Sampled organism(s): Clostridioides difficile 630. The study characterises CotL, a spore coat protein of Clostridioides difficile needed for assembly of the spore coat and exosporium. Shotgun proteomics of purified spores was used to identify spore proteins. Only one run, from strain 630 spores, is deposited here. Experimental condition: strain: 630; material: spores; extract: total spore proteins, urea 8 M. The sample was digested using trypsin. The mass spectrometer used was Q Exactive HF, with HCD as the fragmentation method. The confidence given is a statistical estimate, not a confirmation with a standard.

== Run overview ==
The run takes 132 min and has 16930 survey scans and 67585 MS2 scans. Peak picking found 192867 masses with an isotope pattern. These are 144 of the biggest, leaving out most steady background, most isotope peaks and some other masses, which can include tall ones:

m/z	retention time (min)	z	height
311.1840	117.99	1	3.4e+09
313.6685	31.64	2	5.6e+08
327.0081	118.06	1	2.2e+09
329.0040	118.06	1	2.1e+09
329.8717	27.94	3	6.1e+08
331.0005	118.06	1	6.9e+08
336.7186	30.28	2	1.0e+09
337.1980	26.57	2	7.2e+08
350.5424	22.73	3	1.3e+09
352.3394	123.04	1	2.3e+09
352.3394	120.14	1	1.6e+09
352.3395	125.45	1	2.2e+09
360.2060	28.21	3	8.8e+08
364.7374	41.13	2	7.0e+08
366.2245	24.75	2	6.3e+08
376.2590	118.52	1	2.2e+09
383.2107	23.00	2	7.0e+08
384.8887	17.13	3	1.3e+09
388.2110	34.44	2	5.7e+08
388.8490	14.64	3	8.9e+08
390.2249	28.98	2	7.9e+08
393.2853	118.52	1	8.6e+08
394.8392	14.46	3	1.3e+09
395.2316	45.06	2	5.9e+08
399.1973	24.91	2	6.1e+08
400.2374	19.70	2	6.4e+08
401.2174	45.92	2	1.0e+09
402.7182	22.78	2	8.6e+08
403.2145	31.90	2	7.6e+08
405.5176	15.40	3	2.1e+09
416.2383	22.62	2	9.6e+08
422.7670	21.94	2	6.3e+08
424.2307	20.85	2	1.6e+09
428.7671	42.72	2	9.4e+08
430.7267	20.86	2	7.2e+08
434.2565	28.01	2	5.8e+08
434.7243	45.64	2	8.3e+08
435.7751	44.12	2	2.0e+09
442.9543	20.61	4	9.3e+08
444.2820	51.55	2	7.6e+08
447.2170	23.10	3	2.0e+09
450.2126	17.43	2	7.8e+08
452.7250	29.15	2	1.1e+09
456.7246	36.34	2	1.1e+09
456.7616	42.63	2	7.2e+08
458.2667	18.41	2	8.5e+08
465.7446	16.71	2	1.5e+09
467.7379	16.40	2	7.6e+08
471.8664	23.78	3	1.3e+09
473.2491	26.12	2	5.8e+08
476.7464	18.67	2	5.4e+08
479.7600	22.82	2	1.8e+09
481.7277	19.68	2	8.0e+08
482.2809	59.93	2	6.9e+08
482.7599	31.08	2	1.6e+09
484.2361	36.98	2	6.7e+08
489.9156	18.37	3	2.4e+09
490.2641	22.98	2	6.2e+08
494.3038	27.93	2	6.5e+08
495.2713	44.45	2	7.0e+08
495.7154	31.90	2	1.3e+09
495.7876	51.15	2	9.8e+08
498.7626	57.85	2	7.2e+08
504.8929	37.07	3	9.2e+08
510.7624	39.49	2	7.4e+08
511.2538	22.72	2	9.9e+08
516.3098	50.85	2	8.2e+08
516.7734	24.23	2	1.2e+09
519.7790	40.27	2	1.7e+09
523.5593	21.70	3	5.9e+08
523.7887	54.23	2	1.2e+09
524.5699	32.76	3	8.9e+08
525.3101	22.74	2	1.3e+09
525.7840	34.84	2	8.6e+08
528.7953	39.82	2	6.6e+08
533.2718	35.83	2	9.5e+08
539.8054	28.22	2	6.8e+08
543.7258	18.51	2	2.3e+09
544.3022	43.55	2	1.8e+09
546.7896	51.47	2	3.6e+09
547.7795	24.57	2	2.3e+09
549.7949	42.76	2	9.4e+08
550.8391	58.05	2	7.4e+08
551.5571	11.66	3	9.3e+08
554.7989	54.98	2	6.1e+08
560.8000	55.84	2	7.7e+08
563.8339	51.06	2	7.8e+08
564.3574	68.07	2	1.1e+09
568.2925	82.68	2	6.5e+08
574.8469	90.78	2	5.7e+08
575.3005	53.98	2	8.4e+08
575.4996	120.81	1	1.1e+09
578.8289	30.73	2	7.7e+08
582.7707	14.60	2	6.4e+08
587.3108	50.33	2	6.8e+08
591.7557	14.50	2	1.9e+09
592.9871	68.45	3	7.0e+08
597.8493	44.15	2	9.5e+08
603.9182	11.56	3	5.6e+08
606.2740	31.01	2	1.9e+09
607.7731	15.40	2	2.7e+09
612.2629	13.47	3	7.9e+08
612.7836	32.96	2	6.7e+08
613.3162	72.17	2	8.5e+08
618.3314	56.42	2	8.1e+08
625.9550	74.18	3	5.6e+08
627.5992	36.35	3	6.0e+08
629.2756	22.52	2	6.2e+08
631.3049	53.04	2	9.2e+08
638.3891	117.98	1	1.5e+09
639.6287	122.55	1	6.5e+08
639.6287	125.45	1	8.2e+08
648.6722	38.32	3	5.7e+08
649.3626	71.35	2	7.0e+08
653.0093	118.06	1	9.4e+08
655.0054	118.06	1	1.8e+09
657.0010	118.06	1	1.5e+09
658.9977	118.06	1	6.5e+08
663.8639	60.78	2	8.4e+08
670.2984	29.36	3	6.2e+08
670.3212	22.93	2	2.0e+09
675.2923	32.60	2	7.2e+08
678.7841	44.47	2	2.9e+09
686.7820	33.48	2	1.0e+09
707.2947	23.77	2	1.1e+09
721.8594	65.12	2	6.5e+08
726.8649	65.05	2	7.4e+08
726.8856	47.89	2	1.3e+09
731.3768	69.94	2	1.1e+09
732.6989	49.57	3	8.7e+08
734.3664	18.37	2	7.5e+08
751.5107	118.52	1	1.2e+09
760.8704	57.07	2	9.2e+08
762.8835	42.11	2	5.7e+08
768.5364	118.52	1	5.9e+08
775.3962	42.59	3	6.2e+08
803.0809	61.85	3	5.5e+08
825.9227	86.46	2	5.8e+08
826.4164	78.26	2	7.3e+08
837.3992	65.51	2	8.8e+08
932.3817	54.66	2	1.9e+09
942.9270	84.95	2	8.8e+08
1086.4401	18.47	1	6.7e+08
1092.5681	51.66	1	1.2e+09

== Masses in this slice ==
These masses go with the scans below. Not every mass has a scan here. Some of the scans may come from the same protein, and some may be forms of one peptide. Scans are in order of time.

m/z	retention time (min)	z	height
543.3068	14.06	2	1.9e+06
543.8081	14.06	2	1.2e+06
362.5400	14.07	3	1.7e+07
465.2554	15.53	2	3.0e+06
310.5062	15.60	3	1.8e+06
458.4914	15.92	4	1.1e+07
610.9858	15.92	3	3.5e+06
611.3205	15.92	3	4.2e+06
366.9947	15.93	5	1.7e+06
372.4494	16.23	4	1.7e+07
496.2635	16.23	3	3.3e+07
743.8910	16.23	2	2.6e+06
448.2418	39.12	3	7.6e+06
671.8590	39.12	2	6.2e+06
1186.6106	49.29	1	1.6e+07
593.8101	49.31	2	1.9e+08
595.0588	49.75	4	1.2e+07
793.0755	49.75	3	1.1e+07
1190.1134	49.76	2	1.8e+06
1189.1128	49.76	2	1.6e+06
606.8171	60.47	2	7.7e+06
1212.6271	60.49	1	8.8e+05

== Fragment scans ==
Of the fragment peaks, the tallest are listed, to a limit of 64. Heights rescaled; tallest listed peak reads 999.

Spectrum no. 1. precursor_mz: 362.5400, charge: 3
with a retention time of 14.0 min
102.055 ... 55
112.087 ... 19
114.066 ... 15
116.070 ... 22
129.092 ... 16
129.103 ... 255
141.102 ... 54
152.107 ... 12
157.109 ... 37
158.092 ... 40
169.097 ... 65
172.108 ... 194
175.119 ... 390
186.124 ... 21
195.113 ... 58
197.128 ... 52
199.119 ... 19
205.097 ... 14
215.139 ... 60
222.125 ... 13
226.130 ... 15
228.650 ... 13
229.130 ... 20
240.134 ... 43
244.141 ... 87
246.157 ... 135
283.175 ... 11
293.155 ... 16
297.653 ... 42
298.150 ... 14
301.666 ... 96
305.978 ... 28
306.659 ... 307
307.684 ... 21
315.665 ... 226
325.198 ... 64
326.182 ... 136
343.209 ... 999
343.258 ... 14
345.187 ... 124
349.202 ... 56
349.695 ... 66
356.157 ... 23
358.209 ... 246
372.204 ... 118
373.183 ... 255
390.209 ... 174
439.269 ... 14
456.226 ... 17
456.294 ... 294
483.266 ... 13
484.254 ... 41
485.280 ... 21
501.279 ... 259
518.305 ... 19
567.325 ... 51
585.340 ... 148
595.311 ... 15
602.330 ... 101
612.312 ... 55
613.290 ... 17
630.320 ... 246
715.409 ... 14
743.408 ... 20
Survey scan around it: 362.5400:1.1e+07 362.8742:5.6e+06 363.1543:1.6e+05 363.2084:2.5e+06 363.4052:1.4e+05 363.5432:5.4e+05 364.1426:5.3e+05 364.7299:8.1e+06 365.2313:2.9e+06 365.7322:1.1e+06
Assignments: 343.209 -> y3, 175.119 -> y1, 306.659 -> b5-H2O++, 456.294 -> y4, 501.279 -> b4, 373.183 -> b3, 630.320 -> b5, 315.665 -> b5++, 172.108 -> y3++, 585.340 -> y5, 326.182 -> y3-NH3, 246.157 -> y2, 345.187 -> a3, 372.204 -> b6++, 602.330 -> a5, 244.141 -> b2, 169.097 -> int(PA), 325.198 -> y3-H2O, 612.312 -> b5-H2O, 102.055 -> E immonium, 141.102 -> int(PA-CO), 567.325 -> y5-H2O, 484.254 -> b4-NH3, 158.092 -> y1-NH3, 157.109 -> y1-H2O, 356.157 -> b3-NH3, 743.408 -> b6, 229.130 -> y2-NH3, 112.087 -> R-NH3 immonium, 613.290 -> b5-NH3, 226.130 -> b2-H2O, 715.409 -> a6, 439.269 -> y4-NH3, 228.650 -> y4++, 483.266 -> b4-H2O
Match: RSEKELPAR
Match confidence: 99%
Next best: nothing close
Source protein: Glutamate synthase (aspB1, Q18C58)

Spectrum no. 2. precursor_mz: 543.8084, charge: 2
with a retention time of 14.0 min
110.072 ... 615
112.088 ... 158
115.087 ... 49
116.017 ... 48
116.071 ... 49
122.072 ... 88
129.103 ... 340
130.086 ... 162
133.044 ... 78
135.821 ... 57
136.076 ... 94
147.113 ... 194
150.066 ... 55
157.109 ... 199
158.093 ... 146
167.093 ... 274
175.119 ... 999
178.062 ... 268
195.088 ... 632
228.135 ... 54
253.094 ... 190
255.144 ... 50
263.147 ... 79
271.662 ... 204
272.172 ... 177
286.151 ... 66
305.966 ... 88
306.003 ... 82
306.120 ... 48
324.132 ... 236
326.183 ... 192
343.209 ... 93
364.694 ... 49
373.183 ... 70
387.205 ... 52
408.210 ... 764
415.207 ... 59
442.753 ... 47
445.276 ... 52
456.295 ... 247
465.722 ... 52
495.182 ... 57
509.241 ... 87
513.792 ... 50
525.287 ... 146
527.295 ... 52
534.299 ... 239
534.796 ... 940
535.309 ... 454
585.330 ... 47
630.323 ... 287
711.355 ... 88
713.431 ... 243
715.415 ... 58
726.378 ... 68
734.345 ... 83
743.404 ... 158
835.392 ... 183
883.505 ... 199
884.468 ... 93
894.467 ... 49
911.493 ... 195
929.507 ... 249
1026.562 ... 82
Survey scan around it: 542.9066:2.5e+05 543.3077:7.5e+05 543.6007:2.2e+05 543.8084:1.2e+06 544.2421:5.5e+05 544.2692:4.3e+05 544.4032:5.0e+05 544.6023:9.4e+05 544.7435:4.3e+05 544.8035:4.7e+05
Assignments: 175.119 -> y1, 534.796 -> parent-NH3++, 630.323 -> b5, 929.507 -> y8, 456.295 -> y4, 713.431 -> y6, 534.299 -> parent-H2O++, 157.109 -> y1-H2O, 883.505 -> a8, 911.493 -> b8, 326.183 -> y3-NH3, 112.088 -> R-NH3 immonium, 743.404 -> b6, 158.093 -> y1-NH3, 343.209 -> y3, 373.183 -> b3, 726.378 -> b6-NH3, 715.415 -> a6, 894.467 -> b8-NH3, 585.330 -> y5
Match: RSEKELPAR as its M+1 isotope
Match confidence: 99%
Next best: nothing close
Source protein: Glutamate synthase (aspB1, Q18C58)

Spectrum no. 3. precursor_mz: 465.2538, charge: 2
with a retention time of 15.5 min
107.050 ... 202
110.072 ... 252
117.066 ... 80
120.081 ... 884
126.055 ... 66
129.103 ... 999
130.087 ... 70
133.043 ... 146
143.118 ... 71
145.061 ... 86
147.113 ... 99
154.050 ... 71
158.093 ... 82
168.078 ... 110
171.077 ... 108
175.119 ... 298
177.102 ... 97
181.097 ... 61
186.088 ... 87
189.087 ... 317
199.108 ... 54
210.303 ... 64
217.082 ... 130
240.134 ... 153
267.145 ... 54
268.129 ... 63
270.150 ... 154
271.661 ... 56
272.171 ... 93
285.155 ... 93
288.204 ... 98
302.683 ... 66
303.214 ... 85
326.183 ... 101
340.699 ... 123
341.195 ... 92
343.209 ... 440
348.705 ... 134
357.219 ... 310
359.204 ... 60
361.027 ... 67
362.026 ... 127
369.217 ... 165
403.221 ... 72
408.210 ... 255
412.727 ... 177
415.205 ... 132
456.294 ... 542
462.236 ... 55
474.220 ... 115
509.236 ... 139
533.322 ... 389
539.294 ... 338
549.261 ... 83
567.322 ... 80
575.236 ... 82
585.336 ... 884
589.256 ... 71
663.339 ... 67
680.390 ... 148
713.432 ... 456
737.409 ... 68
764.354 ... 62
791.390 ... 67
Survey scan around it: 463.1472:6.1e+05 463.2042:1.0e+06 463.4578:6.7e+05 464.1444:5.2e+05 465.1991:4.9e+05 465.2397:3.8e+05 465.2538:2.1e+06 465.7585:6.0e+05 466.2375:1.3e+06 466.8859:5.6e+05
Relative to scan 1, the neutral mass is about 156.11 Da lighter. The peaks in common include scan 1's y1, y3, y4 and y5. Moved by the same mass: that scan's b3 to 217.082 (b2 here), b5 to 474.220 (b4 here).
Assignments: 585.336 -> y5, 456.294 -> y4, 713.432 -> y6, 343.209 -> y3, 189.087 -> a2, 357.219 -> y6++, 175.119 -> y1, 348.705 -> y6-NH3++, 217.082 -> b2, 474.220 -> b4, 326.183 -> y3-NH3, 158.093 -> y1-NH3, 567.322 -> y5-H2O
Match: SEKELPAR
Match confidence: 99%
Next best: nothing close
Source protein: Glutamate synthase (aspB1, Q18C58)

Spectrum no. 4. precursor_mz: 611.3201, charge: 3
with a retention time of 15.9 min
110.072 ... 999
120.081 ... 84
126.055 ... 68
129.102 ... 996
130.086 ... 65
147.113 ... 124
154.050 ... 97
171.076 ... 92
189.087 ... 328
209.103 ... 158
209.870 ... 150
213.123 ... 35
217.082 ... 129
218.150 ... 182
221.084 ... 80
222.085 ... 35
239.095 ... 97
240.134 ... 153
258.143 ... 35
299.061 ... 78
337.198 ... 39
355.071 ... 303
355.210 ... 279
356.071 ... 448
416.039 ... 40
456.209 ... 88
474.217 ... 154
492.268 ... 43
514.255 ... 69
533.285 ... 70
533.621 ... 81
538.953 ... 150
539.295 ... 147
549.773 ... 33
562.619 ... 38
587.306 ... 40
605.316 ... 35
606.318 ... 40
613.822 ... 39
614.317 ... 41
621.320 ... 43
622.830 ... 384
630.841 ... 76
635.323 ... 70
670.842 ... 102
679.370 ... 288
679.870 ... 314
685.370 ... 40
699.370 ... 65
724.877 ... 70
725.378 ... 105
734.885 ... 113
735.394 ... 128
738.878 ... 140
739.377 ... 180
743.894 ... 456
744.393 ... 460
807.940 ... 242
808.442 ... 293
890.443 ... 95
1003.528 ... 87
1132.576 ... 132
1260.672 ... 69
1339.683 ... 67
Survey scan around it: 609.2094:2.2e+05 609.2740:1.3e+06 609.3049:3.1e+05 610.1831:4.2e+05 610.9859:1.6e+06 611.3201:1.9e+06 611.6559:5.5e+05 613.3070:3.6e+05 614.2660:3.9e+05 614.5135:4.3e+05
Assignments: 110.072 -> H immonium, 129.102 -> y1-H2O, 744.393 -> y13++ iso1, 743.894 -> y13++, 622.830 -> y11++, 189.087 -> a2, 679.870 -> y12++ iso1, 808.442 -> y14++ iso1, 679.370 -> y12++, 355.210 -> y3, 807.940 -> y14++, 218.150 -> y2, 739.377 -> b13++ iso1, 209.103 -> int(HA), 474.217 -> b4, 240.134 -> int(EK-H2O), 738.878 -> b13++, 217.082 -> b2, 147.113 -> y1, 734.885 -> y13-H2O++, 456.209 -> b4-H2O, 1339.683 -> b12, 130.086 -> y1-NH3, 492.268 -> y4, 614.317 -> y11-NH3++, 587.306 -> b5, 613.822 -> y11-H2O++, 337.198 -> y3-H2O, 605.316 -> parent-NH3+++, 258.143 -> int(EK)
Match: SEKELPARAEEVHHAK as its M+1 isotope
Match confidence: 99%
Next best: nothing close
Source protein: Glutamate synthase (aspB1, Q18C58)

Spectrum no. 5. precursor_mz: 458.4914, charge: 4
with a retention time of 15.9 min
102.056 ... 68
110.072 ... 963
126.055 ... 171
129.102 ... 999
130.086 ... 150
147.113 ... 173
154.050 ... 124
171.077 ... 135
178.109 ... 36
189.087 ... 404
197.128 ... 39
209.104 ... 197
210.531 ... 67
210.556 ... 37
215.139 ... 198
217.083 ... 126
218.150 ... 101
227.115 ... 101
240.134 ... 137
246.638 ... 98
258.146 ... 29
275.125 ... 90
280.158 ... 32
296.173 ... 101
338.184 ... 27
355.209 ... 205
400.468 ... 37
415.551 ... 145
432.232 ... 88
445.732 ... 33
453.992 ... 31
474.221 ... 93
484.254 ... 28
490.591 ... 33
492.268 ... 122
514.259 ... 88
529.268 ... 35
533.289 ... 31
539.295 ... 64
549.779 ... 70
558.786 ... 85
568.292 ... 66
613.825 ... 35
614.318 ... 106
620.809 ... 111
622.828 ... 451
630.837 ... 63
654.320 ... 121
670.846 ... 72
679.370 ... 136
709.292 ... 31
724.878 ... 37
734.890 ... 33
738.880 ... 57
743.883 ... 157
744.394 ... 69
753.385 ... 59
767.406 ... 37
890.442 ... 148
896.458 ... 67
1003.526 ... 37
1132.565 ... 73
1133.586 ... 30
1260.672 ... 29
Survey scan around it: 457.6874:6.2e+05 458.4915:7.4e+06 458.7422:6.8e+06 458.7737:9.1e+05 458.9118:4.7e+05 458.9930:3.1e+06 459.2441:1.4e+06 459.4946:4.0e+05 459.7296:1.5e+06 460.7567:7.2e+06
Assignments: 129.102 -> y1-H2O, 110.072 -> H immonium, 622.828 -> y11++, 189.087 -> a2, 355.209 -> y3, 209.104 -> int(HA), 147.113 -> y1, 743.883 -> y13++, 130.086 -> y1-NH3, 415.551 -> y11+++, 240.134 -> int(EK-H2O), 679.370 -> y12++, 217.083 -> b2, 492.268 -> y4, 654.320 -> int(PARAEE), 620.809 -> b11++, 614.318 -> y11-NH3++, 218.150 -> y2, 296.173 -> y5++, 246.638 -> y4++, 474.221 -> b4, 275.125 -> int(HH), 670.846 -> y12-NH3++, 102.056 -> E immonium, 738.880 -> b13++, 178.109 -> y3++, 613.825 -> y11-H2O++, 734.890 -> y13-H2O++, 453.992 -> parent-H2O++++, 258.146 -> int(EK), 338.184 -> y3-NH3
Match: SEKELPARAEEVHHAK
Match confidence: 99%
Next best: nothing close
Source protein: Glutamate synthase (aspB1, Q18C58)

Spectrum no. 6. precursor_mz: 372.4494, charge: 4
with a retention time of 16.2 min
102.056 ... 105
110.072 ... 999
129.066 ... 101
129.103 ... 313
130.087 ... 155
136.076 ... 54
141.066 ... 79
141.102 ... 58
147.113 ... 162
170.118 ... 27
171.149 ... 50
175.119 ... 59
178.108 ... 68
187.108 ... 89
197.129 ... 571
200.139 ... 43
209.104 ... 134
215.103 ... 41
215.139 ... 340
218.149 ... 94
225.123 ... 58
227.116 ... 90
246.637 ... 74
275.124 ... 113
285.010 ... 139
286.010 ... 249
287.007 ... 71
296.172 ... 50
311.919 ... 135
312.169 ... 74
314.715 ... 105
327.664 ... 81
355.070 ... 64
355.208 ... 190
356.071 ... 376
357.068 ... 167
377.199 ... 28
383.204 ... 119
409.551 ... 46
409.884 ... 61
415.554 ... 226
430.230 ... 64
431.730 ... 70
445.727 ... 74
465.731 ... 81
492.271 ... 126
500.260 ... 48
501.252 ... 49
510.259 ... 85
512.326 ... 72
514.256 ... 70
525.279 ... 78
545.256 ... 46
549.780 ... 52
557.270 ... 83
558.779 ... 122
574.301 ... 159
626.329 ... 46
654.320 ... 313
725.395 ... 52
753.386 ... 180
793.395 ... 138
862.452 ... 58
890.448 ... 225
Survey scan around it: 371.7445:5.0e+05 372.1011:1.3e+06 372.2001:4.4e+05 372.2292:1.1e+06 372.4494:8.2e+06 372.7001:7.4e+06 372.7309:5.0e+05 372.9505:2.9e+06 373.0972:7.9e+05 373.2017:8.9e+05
Relative to scan 5, the neutral mass is about 344.17 Da lighter. Recurring here: that scan's y1, y2, y3, y3++, y4, y4++, y5++ and y11+++.
Assignments: 110.072 -> H immonium, 215.139 -> a2, 654.320 -> int(PARAEE), 129.103 -> y1-H2O, 415.554 -> y11+++, 355.208 -> y3, 147.113 -> y1, 574.301 -> y10++, 130.087 -> y1-NH3, 311.919 -> y11++++, 492.271 -> y4, 383.204 -> y10+++, 102.056 -> a1, 218.149 -> y2, 525.279 -> int(PARAE), 312.169 -> y11++++ iso1, 246.637 -> y4++, 178.108 -> y3++, 225.123 -> b2-H2O, 296.172 -> y5++, 200.139 -> y2-H2O
Match: ELPARAEEVHHAK
Match confidence: 99%
Next best: nothing close
Source protein: Glutamate synthase (aspB1, Q18C58)

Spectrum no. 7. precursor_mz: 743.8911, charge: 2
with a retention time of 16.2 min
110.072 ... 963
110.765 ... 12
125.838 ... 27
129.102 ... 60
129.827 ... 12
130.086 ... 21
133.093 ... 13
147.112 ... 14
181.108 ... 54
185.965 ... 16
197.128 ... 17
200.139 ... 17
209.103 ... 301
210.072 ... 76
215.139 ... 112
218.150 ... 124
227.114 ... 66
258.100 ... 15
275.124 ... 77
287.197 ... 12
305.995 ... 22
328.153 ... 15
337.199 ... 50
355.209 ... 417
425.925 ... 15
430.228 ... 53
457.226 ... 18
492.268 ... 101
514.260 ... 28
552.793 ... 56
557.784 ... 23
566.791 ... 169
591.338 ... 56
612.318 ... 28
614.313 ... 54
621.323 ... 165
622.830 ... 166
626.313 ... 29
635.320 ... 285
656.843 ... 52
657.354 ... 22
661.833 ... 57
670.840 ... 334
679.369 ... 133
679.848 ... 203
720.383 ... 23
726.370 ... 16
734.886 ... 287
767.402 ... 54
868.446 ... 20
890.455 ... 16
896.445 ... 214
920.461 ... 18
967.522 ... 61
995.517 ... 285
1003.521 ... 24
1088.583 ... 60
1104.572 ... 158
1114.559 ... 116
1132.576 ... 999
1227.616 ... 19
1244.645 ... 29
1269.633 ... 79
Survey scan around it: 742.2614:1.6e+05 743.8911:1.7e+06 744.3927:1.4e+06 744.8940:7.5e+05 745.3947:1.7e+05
Same neutral mass as scan 6, in a different charge state and at about the same time. The peaks in common include scan 6's y1, y2, y3 and y4.
Assignments: 1132.576 -> b10, 110.072 -> H immonium, 355.209 -> y3, 670.840 -> b12++, 209.103 -> int(HA), 734.886 -> parent-H2O++, 995.517 -> b9, 635.320 -> b11++, 896.445 -> b8, 566.791 -> b10++, 622.830 -> y11++, 679.369 -> y12++, 218.150 -> y2, 1114.559 -> b10-H2O, 215.139 -> a2, 492.268 -> y4, 1269.633 -> b11, 275.124 -> int(HH), 967.522 -> a9, 129.102 -> y1-H2O, 661.833 -> b12-H2O++, 591.338 -> y5, 767.402 -> b7, 614.313 -> y11-NH3++, 181.108 -> int(HA-CO), 337.199 -> y3-H2O, 1244.645 -> y11, 626.313 -> b11-H2O++, 720.383 -> y6, 557.784 -> b10-H2O++, 130.086 -> y1-NH3, 868.446 -> a8, 1227.616 -> y11-NH3, 920.461 -> y8, 200.139 -> y2-H2O, 147.112 -> y1
Match: ELPARAEEVHHAK
Match confidence: 99%
Next best: nothing close
Source protein: Glutamate synthase (aspB1, Q18C58)

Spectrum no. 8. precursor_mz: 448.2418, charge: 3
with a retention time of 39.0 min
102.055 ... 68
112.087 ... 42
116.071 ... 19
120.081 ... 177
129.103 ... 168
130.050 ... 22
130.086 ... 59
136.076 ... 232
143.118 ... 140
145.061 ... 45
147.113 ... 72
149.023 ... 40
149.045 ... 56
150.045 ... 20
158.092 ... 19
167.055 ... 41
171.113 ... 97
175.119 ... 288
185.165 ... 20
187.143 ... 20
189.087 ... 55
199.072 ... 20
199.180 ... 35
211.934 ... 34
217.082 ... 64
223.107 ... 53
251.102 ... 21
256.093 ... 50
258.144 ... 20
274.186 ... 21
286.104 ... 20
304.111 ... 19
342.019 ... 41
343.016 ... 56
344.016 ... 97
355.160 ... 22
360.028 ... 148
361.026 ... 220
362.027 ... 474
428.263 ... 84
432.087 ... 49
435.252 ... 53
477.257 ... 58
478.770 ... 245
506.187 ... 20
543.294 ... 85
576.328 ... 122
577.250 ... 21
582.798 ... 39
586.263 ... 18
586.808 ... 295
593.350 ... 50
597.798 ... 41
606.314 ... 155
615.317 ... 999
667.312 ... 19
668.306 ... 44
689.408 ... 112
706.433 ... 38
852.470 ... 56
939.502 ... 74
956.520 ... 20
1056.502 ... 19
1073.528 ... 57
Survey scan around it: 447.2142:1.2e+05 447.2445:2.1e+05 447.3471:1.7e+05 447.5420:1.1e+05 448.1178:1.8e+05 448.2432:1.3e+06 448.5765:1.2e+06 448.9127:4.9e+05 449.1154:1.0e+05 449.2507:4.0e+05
Assignments: 615.317 -> y10++, 586.808 -> y9++, 175.119 -> y1, 478.770 -> y7++, 136.076 -> Y immonium, 606.314 -> y10-H2O++, 143.118 -> a2, 576.328 -> y4-NH3, 689.408 -> y5-NH3, 171.113 -> b2, 543.294 -> y8++, 939.502 -> y7-NH3, 102.055 -> E immonium, 217.082 -> int(SE), 477.257 -> y3-NH3, 852.470 -> y6-NH3, 189.087 -> int(SE-CO), 223.107 -> int(SY-CO), 435.252 -> y6++, 593.350 -> y4, 145.061 -> int(GS), 112.087 -> R-NH3 immonium, 706.433 -> y5, 251.102 -> int(SY), 286.104 -> int(SES-H2O), 956.520 -> y7, 199.072 -> int(SE-H2O), 258.144 -> b3, 158.092 -> y1-NH3, 304.111 -> int(SES)
Match: LGSESYIVYRR
Match confidence: 99%
Next best: nothing close
Source protein: Glutamate synthase (aspB1, Q18C58)

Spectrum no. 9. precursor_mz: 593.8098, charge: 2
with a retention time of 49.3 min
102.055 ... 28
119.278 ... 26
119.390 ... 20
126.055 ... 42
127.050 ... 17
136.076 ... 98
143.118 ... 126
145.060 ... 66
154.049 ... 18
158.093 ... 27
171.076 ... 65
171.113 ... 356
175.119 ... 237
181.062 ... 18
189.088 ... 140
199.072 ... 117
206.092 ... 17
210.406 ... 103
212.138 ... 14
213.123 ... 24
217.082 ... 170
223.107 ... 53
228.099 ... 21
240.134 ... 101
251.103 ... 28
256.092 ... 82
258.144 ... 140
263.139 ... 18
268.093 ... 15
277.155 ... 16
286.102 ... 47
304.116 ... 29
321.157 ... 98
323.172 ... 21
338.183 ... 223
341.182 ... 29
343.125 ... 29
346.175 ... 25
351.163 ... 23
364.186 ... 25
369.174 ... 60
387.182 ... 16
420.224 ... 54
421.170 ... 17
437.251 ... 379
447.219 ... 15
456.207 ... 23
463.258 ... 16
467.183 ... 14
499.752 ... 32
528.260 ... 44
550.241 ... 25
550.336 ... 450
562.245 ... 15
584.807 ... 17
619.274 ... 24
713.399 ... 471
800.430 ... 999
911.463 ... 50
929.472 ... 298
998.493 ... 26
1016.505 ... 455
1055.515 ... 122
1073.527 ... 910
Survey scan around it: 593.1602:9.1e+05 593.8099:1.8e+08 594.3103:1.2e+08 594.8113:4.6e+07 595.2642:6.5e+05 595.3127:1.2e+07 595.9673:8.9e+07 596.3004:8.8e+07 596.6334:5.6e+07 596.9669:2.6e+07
Compared with scan 8, this peptide measures about 156.10 Da lighter. Recurring here: that scan's b2, b3 and y1. Moved by the same mass: scan 8's y4 to 437.251 (y3 here), y5 to 550.336 (y4 here), y7 to 800.430 (y6 here).
Assignments: 800.430 -> y6, 1073.527 -> y9, 713.399 -> y5, 1016.505 -> y8, 550.336 -> y4, 437.251 -> y3, 171.113 -> b2, 929.472 -> y7, 175.119 -> y1, 338.183 -> y2, 217.082 -> int(SE), 189.088 -> int(SE-CO), 258.144 -> b3, 143.118 -> a2, 1055.515 -> y9-H2O, 199.072 -> int(SE-H2O), 240.134 -> b3-H2O, 136.076 -> Y immonium, 321.157 -> y2-NH3, 145.060 -> int(GS), 369.174 -> b4-H2O, 420.224 -> y3-NH3, 223.107 -> int(SY-CO), 911.463 -> y7-H2O, 286.102 -> int(SES-H2O), 528.260 -> y9-H2O++, 499.752 -> y8-H2O++, 304.116 -> int(SES), 102.055 -> E immonium, 251.103 -> int(SY), 158.093 -> y1-NH3, 998.493 -> y8-H2O, 346.175 -> int(SYI-H2O), 364.186 -> int(SYI), 619.274 -> b6-H2O, 456.207 -> b5-H2O, 263.139 -> int(VY), 584.807 -> parent-H2O++, 127.050 -> int(GS-H2O), 277.155 -> int(YI), 463.258 -> int(SYIV)
Match: LGSESYIVYR
Match confidence: 99%
Next best: nothing close
Source protein: Glutamate synthase (aspB1, Q18C58)

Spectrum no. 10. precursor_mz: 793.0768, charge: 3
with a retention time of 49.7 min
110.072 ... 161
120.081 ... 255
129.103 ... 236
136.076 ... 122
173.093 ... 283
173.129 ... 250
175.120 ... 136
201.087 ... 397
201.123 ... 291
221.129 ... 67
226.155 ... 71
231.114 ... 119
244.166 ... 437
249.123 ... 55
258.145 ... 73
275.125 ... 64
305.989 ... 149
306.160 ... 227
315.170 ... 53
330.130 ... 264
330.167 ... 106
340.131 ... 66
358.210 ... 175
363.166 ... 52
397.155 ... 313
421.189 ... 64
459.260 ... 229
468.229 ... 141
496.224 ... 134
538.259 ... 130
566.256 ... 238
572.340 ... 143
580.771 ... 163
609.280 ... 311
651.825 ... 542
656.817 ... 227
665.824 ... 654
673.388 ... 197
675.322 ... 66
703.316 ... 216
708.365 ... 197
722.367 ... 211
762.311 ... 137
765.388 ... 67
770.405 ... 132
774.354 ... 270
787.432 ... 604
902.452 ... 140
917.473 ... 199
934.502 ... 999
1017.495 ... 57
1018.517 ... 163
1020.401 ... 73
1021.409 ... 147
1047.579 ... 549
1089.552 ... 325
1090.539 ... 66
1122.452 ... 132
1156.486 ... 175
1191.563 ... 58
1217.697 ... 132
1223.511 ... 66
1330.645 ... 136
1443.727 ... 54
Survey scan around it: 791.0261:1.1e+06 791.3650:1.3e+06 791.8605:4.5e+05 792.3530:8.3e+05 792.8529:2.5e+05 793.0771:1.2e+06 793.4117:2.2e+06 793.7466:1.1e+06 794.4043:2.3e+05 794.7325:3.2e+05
Assignments: 934.502 -> y8, 665.824 -> b12++, 787.432 -> y7, 1047.579 -> y9, 244.166 -> y2, 201.087 -> b2, 609.280 -> b11++, 173.093 -> a2, 774.354 -> b7, 330.130 -> b3, 120.081 -> F immonium, 566.256 -> b5, 129.103 -> y1-H2O, 459.260 -> y4, 656.817 -> b12-H2O++, 703.316 -> b6, 722.367 -> b13++, 917.473 -> y8-NH3, 673.388 -> y6, 358.210 -> y3, 580.771 -> b10++, 110.072 -> H immonium, 572.340 -> y5, 902.452 -> b8, 1330.645 -> b12, 770.405 -> y7-NH3, 1217.697 -> y11, 538.259 -> a5, 258.145 -> int(KE), 226.155 -> y2-H2O, 221.129 -> y4-H2O++, 675.322 -> a6, 275.125 -> int(HH), 1443.727 -> b13, 363.166 -> int(FNT)
Match: AEEVHHAKEEGIIFNTLTNPK
Match confidence: 99%
Next best: nothing close
Source protein: Glutamate synthase (aspB1, Q18C58)

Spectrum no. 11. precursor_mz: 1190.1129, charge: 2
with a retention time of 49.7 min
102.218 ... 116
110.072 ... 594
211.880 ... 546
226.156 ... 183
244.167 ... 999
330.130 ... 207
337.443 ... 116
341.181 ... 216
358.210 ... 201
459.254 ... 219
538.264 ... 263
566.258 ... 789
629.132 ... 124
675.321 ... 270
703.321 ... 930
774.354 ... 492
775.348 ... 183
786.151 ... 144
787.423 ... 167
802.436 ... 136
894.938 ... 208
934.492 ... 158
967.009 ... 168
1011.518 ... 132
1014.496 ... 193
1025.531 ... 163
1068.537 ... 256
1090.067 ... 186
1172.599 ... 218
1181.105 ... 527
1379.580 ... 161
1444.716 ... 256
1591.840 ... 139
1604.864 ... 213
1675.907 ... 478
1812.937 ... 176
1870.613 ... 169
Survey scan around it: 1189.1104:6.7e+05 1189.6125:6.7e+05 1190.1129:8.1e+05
Assignments: 244.167 -> y2, 703.321 -> b6, 566.258 -> b5, 110.072 -> H immonium, 774.354 -> b7, 675.321 -> a6, 538.264 -> a5, 459.254 -> y4, 341.181 -> y3-NH3, 894.938 -> b16-NH3++, 330.130 -> b3, 358.210 -> y3, 226.156 -> y2-H2O, 787.423 -> y7, 934.492 -> y8, 802.436 -> y14++
Match: AEEVHHAKEEGIIFNTLTNPK as its M+2 isotope
Match confidence: 90%
Next best: nothing close
Source protein: Glutamate synthase (aspB1, Q18C58)

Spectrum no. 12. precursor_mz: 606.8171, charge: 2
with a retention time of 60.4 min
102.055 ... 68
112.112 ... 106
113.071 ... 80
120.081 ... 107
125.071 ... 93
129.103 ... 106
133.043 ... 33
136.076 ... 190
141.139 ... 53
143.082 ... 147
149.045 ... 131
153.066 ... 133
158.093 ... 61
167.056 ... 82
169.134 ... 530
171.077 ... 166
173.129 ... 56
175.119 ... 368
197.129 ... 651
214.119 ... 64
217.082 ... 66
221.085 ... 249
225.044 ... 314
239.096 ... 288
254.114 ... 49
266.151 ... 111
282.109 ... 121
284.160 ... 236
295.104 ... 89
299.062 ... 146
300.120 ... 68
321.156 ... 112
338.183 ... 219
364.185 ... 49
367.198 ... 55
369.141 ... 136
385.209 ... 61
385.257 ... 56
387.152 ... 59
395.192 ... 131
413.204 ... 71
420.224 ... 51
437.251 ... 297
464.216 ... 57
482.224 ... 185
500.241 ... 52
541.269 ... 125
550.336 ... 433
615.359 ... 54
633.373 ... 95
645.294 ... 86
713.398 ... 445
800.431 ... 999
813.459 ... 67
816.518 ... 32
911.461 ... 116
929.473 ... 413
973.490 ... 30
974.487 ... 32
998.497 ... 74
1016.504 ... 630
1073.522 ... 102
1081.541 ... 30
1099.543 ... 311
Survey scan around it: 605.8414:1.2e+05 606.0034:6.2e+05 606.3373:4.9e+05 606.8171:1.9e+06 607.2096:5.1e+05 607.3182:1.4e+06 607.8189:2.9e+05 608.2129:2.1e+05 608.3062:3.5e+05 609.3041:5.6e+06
Against scan 9, this peptide measures about 26.01 Da heavier. Shared peaks include scan 9's y2, y3, y4, y5, y6, y7, y8 and y9. Shifted by that mass: scan 9's b2 to 197.129, b3 to 284.160.
Assignments: 800.431 -> y6, 197.129 -> b2, 1016.504 -> y8, 169.134 -> a2, 713.398 -> y5, 550.336 -> y4, 929.473 -> y7, 175.119 -> y1, 437.251 -> y3, 284.160 -> b3, 338.183 -> y2, 136.076 -> Y immonium, 482.224 -> b5-H2O, 395.192 -> b4-H2O, 911.461 -> y7-H2O, 321.156 -> y2-NH3, 266.151 -> b3-H2O, 112.112 -> a1, 1073.522 -> y9, 645.294 -> b6-H2O, 998.497 -> y8-H2O, 413.204 -> b4, 102.055 -> E immonium, 217.082 -> int(SE), 385.209 -> a4, 158.093 -> y1-NH3, 500.241 -> b5, 420.224 -> y3-NH3, 364.185 -> int(SYI)
Match: [Delta:H(2)C(2)]-LGSESYIVYR
Match confidence: 85%
Next best: nothing close
Source protein: Glutamate synthase (aspB1, Q18C58)

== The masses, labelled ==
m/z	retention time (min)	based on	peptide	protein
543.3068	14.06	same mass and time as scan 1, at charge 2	RSEKELPAR	aspB1
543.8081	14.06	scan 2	RSEKELPAR as its M+1 isotope	aspB1
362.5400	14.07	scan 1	RSEKELPAR	aspB1
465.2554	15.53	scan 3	SEKELPAR	aspB1
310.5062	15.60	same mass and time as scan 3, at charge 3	SEKELPAR	aspB1
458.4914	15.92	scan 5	SEKELPARAEEVHHAK	aspB1
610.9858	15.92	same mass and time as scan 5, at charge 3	SEKELPARAEEVHHAK	aspB1
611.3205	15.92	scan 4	SEKELPARAEEVHHAK as its M+1 isotope	aspB1
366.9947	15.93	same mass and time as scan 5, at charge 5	SEKELPARAEEVHHAK	aspB1
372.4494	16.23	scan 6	ELPARAEEVHHAK	aspB1
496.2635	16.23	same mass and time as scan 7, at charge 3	ELPARAEEVHHAK	aspB1
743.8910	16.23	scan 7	ELPARAEEVHHAK	aspB1
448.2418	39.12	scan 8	LGSESYIVYRR	aspB1
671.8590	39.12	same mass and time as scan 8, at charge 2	LGSESYIVYRR	aspB1
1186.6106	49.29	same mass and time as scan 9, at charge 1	LGSESYIVYR	aspB1
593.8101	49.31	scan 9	LGSESYIVYR	aspB1
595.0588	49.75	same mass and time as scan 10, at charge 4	AEEVHHAKEEGIIFNTLTNPK	aspB1
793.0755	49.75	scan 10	AEEVHHAKEEGIIFNTLTNPK	aspB1
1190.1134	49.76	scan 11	AEEVHHAKEEGIIFNTLTNPK as its M+2 isotope	aspB1
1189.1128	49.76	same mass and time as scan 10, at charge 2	AEEVHHAKEEGIIFNTLTNPK	aspB1
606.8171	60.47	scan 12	[Delta:H(2)C(2)]-LGSESYIVYR	aspB1
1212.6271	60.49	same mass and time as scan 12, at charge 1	[Delta:H(2)C(2)]-LGSESYIVYR	aspB1

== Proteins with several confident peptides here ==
- Scans 1, 2, 3, 4, 5, 6, 7, 8, 9, 10, 11 and 12: 7 peptides of Glutamate synthase (aspB1, Q18C58). These scans cover residues 302-341 of its 464 residues.